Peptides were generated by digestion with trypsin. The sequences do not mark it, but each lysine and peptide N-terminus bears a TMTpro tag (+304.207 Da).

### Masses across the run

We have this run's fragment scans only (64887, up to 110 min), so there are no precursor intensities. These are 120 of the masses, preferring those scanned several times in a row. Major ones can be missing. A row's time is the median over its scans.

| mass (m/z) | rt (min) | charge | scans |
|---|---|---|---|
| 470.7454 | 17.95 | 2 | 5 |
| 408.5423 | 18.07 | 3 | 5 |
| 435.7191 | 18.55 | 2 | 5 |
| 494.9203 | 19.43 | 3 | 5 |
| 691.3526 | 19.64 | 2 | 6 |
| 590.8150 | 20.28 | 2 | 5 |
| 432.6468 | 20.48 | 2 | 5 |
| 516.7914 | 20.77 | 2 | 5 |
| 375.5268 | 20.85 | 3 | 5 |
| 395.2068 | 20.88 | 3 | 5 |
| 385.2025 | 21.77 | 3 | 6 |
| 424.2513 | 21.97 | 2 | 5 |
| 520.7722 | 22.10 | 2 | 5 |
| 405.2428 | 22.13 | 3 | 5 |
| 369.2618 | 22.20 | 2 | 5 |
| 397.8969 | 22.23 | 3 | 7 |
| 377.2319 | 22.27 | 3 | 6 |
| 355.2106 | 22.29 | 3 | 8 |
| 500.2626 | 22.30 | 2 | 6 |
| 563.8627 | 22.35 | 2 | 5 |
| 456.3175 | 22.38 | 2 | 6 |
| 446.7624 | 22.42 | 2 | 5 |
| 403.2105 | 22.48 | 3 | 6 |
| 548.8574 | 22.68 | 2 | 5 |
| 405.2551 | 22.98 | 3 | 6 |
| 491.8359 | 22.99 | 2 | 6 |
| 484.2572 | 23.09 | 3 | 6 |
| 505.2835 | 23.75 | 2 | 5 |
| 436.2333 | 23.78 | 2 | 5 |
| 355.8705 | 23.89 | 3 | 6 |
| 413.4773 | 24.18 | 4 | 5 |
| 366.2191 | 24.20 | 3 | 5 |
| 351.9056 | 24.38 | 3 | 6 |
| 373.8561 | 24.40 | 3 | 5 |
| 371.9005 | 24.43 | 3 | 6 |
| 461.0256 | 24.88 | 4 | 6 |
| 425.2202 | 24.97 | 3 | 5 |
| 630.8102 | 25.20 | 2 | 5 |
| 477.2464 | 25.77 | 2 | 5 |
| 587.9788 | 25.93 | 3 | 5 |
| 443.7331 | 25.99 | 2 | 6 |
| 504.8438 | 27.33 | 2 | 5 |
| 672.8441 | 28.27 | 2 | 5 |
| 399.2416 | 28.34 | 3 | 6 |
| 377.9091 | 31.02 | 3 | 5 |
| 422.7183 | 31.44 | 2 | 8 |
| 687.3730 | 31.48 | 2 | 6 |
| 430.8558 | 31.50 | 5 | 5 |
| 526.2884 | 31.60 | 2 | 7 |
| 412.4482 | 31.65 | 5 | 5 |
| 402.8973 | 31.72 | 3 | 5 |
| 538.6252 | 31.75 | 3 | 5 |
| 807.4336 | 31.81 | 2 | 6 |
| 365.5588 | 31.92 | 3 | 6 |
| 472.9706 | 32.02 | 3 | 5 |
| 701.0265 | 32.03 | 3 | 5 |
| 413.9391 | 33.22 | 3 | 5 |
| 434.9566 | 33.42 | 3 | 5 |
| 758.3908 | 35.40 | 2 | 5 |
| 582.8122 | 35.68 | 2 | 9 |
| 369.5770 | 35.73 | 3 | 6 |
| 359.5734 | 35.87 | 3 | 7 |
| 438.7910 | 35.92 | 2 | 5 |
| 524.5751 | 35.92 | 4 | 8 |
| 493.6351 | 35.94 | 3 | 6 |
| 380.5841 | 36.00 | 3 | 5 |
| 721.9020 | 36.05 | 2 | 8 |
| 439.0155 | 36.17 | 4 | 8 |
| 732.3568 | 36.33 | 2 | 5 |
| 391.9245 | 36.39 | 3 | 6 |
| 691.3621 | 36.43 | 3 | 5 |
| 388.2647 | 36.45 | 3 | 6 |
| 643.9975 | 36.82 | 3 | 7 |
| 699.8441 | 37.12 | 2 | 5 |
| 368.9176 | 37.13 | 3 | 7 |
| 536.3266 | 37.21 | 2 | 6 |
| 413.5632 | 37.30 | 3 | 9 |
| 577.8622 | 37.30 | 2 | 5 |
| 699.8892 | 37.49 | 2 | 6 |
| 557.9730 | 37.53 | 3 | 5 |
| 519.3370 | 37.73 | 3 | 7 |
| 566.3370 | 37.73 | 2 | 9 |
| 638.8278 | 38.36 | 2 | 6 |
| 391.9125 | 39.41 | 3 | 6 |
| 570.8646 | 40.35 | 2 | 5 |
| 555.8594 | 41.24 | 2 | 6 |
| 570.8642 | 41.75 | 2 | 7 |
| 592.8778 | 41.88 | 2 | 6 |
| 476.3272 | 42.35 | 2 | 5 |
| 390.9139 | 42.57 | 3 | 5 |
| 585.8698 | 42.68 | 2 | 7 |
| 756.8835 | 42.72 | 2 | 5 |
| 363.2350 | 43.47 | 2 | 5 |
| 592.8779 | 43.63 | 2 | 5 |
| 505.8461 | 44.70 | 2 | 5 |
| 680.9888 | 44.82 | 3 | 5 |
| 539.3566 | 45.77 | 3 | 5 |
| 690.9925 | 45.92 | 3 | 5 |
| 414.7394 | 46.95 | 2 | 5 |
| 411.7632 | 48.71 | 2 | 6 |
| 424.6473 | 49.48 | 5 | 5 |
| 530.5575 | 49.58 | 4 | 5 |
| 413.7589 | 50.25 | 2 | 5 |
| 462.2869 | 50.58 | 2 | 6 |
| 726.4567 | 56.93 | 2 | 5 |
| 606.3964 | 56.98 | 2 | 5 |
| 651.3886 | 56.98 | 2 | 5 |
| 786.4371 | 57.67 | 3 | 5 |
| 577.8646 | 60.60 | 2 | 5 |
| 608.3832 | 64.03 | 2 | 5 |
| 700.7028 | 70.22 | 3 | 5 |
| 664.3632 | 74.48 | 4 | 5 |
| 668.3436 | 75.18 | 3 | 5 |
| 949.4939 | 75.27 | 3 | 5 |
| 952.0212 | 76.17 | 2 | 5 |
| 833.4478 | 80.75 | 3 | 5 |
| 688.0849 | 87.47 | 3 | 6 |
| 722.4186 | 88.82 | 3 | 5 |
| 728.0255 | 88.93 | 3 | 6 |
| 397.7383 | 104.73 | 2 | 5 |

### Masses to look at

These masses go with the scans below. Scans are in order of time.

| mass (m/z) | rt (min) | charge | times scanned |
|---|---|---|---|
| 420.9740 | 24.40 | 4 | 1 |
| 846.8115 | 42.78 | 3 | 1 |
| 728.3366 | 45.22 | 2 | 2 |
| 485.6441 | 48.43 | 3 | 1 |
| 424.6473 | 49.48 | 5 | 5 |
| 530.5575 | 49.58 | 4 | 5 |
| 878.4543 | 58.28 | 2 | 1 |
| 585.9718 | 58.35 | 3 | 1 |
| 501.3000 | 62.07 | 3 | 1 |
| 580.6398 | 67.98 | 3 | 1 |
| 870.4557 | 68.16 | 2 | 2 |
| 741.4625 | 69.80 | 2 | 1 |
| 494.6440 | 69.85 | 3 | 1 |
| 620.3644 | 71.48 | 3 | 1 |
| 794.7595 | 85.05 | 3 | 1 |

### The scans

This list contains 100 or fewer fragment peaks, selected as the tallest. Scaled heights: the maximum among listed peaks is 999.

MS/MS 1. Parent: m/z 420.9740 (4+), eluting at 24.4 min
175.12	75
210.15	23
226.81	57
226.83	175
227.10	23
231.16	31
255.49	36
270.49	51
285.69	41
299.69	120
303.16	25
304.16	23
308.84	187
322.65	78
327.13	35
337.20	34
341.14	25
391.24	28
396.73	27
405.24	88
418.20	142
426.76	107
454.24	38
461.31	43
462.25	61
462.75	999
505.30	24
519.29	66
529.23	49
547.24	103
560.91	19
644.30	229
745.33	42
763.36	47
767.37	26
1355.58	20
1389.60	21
Hits:
- RHPNDIPENER | secure, 99%
Assignments: 175.12: y1, 227.10: int. PE, 231.16: b1(2+), 270.49: b4(3+), 299.69: b2(2+), 304.16: y2, 308.84: b5(3+), 322.65: y5(2+), 327.13: int. PND, 341.14: int. PEN, 396.73: b4-NH3(2+), 405.24: b4(2+), 418.20: y3, 454.24: b5-NH3(2+), 461.31: b1, 462.75: b5(2+), 519.29: b6(2+), 529.23: y4-H2O, 547.24: y4, 644.30: y5

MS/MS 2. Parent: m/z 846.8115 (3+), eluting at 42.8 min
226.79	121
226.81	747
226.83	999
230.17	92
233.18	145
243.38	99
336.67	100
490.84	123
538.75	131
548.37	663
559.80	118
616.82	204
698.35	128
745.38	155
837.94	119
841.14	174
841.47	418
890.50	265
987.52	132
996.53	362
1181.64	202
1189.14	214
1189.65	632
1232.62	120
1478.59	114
Hits:
- RVTNDNNNYYKPK | secure, 99%
Assignments: 490.84: y3(2+), 548.37: y2, 559.80: b7(2+), 616.82: b8(2+), 698.35: b9(2+), 841.14: p-NH3(3+), 841.47: p-NH3(3+) isotope, 890.50: b5, 987.52: b6-NH3, 1232.62: b8

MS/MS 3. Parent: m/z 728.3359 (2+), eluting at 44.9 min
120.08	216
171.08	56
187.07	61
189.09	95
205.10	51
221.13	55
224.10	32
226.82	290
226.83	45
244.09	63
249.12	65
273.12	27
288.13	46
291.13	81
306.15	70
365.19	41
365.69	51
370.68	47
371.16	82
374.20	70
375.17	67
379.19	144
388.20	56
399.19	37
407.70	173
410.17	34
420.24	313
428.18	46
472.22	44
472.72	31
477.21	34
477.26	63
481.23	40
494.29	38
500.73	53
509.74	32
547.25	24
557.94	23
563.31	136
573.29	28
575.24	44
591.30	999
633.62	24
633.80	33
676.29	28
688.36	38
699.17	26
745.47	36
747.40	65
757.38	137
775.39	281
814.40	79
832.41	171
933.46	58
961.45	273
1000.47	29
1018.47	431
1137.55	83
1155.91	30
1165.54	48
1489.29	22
Hits: not identified

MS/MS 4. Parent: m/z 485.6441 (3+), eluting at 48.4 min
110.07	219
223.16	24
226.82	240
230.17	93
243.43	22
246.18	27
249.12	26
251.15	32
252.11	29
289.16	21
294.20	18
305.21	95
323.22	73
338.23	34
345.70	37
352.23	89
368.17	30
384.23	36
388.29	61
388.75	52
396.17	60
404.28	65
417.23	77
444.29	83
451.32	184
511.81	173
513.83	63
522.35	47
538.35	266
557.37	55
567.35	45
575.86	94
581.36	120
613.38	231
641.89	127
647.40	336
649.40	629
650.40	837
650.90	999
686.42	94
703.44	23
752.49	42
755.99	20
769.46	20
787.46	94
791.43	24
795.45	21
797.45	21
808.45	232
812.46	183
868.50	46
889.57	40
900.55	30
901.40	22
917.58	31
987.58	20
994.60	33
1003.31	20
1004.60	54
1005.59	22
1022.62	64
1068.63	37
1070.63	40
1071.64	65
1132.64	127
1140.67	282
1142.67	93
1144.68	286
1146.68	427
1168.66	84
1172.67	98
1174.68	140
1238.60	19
Hits:
- RLETLSK | favoured, 80%
Assignments: 305.21: tag ion, 352.23: b3(2+), 451.32: y1, 538.35: y2, 557.37: b2-NH3, 686.42: b3-NH3, 703.44: b3, 752.49: y4, 787.46: b4-NH3, 889.57: a5, 900.55: b5-NH3, 917.58: b5, 987.58: b6-NH3, 994.60: y6, 1004.60: b6

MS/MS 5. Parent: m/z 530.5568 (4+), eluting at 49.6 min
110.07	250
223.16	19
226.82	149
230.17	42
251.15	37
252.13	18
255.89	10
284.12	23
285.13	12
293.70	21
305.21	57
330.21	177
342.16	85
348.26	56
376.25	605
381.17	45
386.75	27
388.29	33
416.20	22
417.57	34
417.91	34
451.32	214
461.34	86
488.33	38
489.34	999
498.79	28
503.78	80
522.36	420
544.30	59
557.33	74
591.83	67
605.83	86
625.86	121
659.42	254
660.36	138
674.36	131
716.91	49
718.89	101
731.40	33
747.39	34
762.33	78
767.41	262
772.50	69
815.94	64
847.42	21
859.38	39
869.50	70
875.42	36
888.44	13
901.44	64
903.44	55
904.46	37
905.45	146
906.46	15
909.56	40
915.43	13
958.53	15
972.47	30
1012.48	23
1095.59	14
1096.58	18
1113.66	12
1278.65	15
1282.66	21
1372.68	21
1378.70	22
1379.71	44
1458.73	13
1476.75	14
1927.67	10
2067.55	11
Hits:
- ALPPGEHGFHIHAK | secure, 99%
Assignments: 110.07: imm. H, 223.16: int. HI-CO, 251.15: int. HI, 252.13: int. PPG, 284.12: int. PGE, 285.13: int. FH, 305.21: tag ion, 330.21: y3(2+), 342.16: int. HGF, 348.26: a1, 376.25: b1, 381.17: int. PPGE, 386.75: y4(2+), 417.57: y8(3+), 417.91: y8(3+) isotope, 451.32: y1, 461.34: a2, 489.34: b2, 503.78: b7(2+), 522.36: y2, 544.30: y12(3+), 557.33: y7(2+), 605.83: b9(2+), 625.86: y8(2+), 659.42: y3, 674.36: b10(2+), 718.89: y10(2+), 767.41: y11(2+), 772.50: y4, 815.94: y12(2+), 869.50: b6, 909.56: y5, 1113.66: y7

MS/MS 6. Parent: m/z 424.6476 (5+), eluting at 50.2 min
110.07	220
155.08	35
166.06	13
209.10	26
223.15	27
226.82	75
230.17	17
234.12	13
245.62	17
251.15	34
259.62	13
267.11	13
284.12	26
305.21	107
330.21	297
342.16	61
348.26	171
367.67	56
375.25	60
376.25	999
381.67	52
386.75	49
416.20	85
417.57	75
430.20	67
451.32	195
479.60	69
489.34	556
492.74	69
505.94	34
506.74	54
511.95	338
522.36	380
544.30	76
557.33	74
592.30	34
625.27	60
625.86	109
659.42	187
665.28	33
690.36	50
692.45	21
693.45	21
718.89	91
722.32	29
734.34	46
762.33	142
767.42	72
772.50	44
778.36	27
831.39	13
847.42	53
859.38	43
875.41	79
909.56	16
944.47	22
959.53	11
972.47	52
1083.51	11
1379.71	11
Same neutral mass as scan 5, at another charge. Shared peaks include that scan's y4(2+), y5, y7(2+), y8(2+), y8(3+), y10(2+), y11(2+) and y12(3+).
Hits:
- ALPPGEHGFHIHAK | secure, 99%
Assignments: 110.07: imm. H, 155.08: int. PG, 209.10: int. HA, 223.15: int. HI-CO, 251.15: int. HI, 267.11: int. EH, 284.12: int. PGE, 305.21: tag ion, 330.21: y3(2+), 342.16: int. HGF, 348.26: a1, 376.25: b1, 386.75: y4(2+), 417.57: y8(3+), 451.32: y1, 479.60: y10(3+), 489.34: b2, 511.95: y11(3+), 522.36: y2, 544.30: y12(3+), 557.33: y7(2+), 625.27: int. PGEHGF, 625.86: y8(2+), 659.42: y3, 718.89: y10(2+), 767.42: y11(2+), 772.50: y4, 909.56: y5

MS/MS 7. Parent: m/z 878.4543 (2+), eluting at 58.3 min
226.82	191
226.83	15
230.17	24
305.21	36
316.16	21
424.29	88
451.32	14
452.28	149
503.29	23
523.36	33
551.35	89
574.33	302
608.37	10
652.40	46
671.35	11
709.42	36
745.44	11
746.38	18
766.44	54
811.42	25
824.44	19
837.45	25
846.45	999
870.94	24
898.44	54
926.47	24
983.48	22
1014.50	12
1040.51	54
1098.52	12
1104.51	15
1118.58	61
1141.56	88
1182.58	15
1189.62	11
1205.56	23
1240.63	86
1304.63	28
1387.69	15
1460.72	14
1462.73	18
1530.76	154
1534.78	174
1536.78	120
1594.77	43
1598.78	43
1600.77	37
Hits:
- FVTGGPM(ox)GDAGLTGR | secure, 99%
Assignments: 305.21: tag ion, 316.16: y3-NH3, 424.29: a1, 452.28: b1, 503.29: y5, 523.36: a2, 551.35: b2, 574.33: y6, 652.40: b3, 671.35: y7-H2O, 709.42: b4, 746.38: y8, 766.44: b5, 846.45: p-CH4SO(2+), 926.47: y10-CH4SO, 983.48: y11-CH4SO, 1040.51: y12-CH4SO, 1104.51: y12, 1118.58: b9-CH4SO, 1141.56: y13-CH4SO, 1182.58: b9, 1189.62: b10-CH4SO, 1205.56: y13, 1240.63: y14-CH4SO, 1304.63: y14

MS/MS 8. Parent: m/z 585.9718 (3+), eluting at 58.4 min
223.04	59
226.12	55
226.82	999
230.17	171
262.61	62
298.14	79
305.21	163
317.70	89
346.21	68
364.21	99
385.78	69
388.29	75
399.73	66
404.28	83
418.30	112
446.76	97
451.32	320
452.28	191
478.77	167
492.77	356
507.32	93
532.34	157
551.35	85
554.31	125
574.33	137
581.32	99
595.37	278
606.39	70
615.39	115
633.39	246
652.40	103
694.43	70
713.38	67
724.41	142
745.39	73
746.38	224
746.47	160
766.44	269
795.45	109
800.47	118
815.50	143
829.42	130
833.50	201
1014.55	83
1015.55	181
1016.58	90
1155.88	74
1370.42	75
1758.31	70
The same neutral mass as scan 7, in a different charge state and at about the same time. The peaks in common include scan 7's b1, b2, b3, b5, y6 and y8.
Hits:
- FVTGGPM(ox)GDAGLTGR | probable, 90%
Assignments: 305.21: tag ion, 452.28: b1, 551.35: b2, 574.33: y6, 652.40: b3, 746.38: y8, 766.44: b5, 829.42: y9-CH4SO

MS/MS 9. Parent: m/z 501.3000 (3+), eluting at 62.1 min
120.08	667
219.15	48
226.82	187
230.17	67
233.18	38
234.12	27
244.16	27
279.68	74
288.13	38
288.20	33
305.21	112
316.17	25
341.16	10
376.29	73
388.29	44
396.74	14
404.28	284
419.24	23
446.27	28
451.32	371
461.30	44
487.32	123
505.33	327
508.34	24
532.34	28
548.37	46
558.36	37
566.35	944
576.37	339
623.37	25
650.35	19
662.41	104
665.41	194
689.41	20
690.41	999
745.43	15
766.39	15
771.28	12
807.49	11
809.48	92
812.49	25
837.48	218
Hits:
- VTANFVDK | secure, 99%
Assignments: 120.08: imm. F, 305.21: tag ion, 376.29: a1, 404.28: b1, 451.32: y1, 487.32: b2-H2O, 505.33: b2, 548.37: a3, 558.36: b3-H2O, 566.35: y2, 576.37: b3, 662.41: a4, 665.41: y3, 690.41: b4, 809.48: a5, 812.49: y4, 837.48: b5

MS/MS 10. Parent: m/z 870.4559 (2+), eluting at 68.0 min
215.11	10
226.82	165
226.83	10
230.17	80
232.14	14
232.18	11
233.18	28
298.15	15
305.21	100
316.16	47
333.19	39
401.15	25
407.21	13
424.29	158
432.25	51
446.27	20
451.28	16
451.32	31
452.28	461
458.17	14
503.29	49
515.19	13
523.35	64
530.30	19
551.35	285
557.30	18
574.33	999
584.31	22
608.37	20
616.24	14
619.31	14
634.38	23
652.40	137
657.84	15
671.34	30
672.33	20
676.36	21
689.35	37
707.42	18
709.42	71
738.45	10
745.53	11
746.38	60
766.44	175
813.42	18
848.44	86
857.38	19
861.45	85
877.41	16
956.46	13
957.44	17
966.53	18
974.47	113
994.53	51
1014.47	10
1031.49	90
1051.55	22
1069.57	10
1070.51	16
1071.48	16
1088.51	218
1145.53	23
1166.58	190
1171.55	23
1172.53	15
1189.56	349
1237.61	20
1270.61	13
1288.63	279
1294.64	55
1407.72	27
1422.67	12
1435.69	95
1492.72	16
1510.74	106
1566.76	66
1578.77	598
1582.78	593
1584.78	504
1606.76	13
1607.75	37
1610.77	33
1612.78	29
Against scan 8, the neutral mass is about 16.00 Da lighter. Shared peaks include that scan's b1, b2, b3, b5, y6 and y8.
Hits:
- FVTGGPMGDAGLTGR | secure, 99%
Assignments: 215.11: y2-NH3, 232.14: y2, 305.21: tag ion, 316.16: y3-NH3, 333.19: y3, 401.15: int. PMGD, 424.29: a1, 446.27: y4, 452.28: b1, 503.29: y5, 523.35: a2, 551.35: b2, 557.30: y6-NH3, 574.33: y6, 634.38: b3-H2O, 652.40: b3, 671.34: y7-H2O, 672.33: y7-NH3, 689.35: y7, 709.42: b4, 738.45: a5, 746.38: y8, 766.44: b5, 861.45: p-H2O(2+), 877.41: y9, 956.46: y10-H2O, 957.44: y10-NH3, 974.47: y10, 994.53: b7, 1014.47: y11-NH3, 1031.49: y11, 1051.55: b8, 1070.51: y12-H2O, 1071.48: y12-NH3, 1088.51: y12, 1166.58: b9, 1171.55: y13-H2O, 1172.53: y13-NH3, 1189.56: y13, 1237.61: b10, 1270.61: y14-H2O, 1288.63: y14, 1294.64: b11, 1407.72: b12

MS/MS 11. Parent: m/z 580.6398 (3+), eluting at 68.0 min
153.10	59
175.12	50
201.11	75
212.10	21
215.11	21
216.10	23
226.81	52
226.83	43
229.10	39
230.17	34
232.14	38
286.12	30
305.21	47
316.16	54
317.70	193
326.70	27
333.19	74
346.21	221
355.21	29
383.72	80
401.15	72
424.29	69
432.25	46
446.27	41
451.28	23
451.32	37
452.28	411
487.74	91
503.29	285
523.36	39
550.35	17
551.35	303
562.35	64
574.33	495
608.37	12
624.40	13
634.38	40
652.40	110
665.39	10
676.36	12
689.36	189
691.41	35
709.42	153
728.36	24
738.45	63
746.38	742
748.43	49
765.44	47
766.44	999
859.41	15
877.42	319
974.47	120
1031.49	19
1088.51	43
The same neutral mass as scan 10, at another charge and at about the same time. Recurring here: scan 10's y5, y6, y7, y8, y9, y10, y11 and y12.
Hits:
- FVTGGPMGDAGLTGR | secure, 99%
Assignments: 175.12: y1, 201.11: int. PM-CO, 212.10: int. GGP, 215.11: y2-NH3, 216.10: int. TGG, 229.10: int. PM, 232.14: y2, 286.12: int. GPM, 305.21: tag ion, 316.16: y3-NH3, 333.19: y3, 401.15: int. PMGD, 424.29: a1, 446.27: y4, 452.28: b1, 487.74: y10(2+), 503.29: y5, 523.36: a2, 551.35: b2, 574.33: y6, 624.40: a3, 634.38: b3-H2O, 652.40: b3, 689.36: y7, 691.41: b4-H2O, 709.42: b4, 728.36: y8-H2O, 738.45: a5, 746.38: y8, 748.43: b5-H2O, 766.44: b5, 859.41: y9-H2O, 877.42: y9, 974.47: y10, 1031.49: y11, 1088.51: y12

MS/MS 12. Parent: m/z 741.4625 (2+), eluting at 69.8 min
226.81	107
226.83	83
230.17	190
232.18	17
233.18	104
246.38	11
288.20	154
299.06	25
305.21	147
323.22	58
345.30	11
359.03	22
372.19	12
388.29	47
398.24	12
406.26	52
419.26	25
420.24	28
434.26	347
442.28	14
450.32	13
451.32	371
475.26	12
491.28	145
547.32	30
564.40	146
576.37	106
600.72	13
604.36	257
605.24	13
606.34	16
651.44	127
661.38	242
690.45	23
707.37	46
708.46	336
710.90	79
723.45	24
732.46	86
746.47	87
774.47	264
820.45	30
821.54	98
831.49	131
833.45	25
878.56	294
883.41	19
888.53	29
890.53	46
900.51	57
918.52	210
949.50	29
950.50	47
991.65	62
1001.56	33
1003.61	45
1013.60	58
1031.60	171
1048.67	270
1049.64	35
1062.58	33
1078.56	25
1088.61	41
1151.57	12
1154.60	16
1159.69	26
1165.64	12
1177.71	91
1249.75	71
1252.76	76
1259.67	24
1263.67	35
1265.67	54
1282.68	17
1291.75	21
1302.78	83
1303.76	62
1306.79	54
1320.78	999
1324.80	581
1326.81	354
Hits:
- EGLGLGSLK | secure, 99%
Assignments: 305.21: tag ion, 406.26: a1, 434.26: b1, 451.32: y1, 491.28: b2, 564.40: y2, 576.37: a3, 604.36: b3, 651.44: y3, 661.38: b4, 690.45: y4-H2O, 708.46: y4, 732.46: p-H2O(2+), 746.47: a5, 774.47: b5, 821.54: y5, 831.49: b6, 878.56: y6, 890.53: a7, 900.51: b7-H2O, 918.52: b7, 991.65: y7, 1003.61: a8, 1013.60: b8-H2O, 1031.60: b8, 1048.67: y8

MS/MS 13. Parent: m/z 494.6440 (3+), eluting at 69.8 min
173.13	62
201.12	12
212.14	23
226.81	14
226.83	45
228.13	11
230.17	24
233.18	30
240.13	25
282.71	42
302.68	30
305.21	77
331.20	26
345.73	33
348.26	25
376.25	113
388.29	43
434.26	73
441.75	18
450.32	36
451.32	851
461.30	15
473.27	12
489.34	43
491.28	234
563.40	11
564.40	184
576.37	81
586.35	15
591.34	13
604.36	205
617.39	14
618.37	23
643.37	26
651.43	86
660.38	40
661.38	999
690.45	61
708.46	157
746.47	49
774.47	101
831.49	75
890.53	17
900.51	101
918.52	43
Same neutral mass as scan 12, at another charge and at about the same time. The peaks in common include that scan's b4, b5, b6, b7, y1, y2, y3 and y4.
Hits:
- EGLGLGSLK | secure, 99%
Assignments: 173.13: int. SL-CO, 201.12: int. SL, 228.13: int. GLG, 282.71: y2(2+), 305.21: tag ion, 345.73: y4-H2O(2+), 434.26: b1, 451.32: y1, 473.27: b2-H2O, 491.28: b2, 564.40: y2, 576.37: a3, 586.35: b3-H2O, 604.36: b3, 643.37: b4-H2O, 651.43: y3, 661.38: b4, 690.45: y4-H2O, 708.46: y4, 746.47: a5, 774.47: b5, 831.49: b6, 890.53: a7, 900.51: b7-H2O, 918.52: b7

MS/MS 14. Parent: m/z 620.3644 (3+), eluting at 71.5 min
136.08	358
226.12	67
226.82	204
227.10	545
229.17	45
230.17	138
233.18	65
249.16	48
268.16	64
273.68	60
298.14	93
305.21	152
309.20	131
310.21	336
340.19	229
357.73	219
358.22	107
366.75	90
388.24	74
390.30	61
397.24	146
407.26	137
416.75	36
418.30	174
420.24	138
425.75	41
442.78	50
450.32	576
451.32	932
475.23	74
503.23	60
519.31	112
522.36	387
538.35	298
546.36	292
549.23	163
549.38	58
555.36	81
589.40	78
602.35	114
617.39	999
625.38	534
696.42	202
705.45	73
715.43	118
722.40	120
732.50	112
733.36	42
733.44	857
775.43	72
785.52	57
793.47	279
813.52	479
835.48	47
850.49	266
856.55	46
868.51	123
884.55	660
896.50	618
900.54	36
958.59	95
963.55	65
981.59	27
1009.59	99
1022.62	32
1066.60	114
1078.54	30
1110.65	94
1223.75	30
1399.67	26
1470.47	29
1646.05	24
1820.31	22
Hits:
- DVTLYIGPASSK | secure, 99%
Assignments: 136.08: imm. Y, 226.12: int. GPA, 268.16: int. IGP, 305.21: tag ion, 388.24: y5-H2O(2+), 397.24: y5(2+), 416.75: y6-H2O(2+), 420.24: b1, 425.75: y6(2+), 451.32: y1, 519.31: b2, 538.35: y2, 602.35: b3-H2O, 625.38: y3, 696.42: y4, 705.45: a4, 715.43: b4-H2O, 733.44: b4, 793.47: y5, 850.49: y6, 868.51: a5, 896.50: b5, 981.59: a6, 1009.59: b6, 1066.60: b7

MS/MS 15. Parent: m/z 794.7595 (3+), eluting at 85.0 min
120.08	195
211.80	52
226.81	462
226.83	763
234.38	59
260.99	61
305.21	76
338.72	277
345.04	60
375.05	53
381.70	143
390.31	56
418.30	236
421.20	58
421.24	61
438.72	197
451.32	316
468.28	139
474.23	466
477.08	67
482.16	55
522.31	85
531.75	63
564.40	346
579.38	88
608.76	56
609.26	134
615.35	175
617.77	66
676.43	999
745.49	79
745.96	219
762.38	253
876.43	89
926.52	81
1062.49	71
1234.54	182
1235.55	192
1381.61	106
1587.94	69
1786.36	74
Hits:
- YFM(ox)NADGDFLLVPQK | secure, 99%
Assignments: 120.08: imm. F, 305.21: tag ion, 338.72: y3(2+), 451.32: y1, 468.28: b1, 579.38: y2, 615.35: b2, 676.43: y3, 762.38: b3, 876.43: b4, 1062.49: b6, 1234.54: b8, 1235.55: b8 isotope, 1381.61: b9

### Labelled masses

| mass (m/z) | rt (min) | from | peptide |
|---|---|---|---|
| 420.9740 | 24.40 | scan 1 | RHPNDIPENER |
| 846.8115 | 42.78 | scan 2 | RVTNDNNNYYKPK |
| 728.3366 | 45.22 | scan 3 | no label |
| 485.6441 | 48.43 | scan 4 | RLETLSK (uncertain) |
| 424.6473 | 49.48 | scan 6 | ALPPGEHGFHIHAK |
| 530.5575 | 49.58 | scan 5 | ALPPGEHGFHIHAK |
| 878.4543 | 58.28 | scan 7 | FVTGGPM(ox)GDAGLTGR |
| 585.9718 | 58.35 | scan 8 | FVTGGPM(ox)GDAGLTGR |
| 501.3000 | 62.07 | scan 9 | VTANFVDK |
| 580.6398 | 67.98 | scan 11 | FVTGGPMGDAGLTGR |
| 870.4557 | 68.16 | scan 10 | FVTGGPMGDAGLTGR |
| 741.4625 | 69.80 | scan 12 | EGLGLGSLK |
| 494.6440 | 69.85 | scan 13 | EGLGLGSLK |
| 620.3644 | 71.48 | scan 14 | DVTLYIGPASSK |
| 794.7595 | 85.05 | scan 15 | YFM(ox)NADGDFLLVPQK |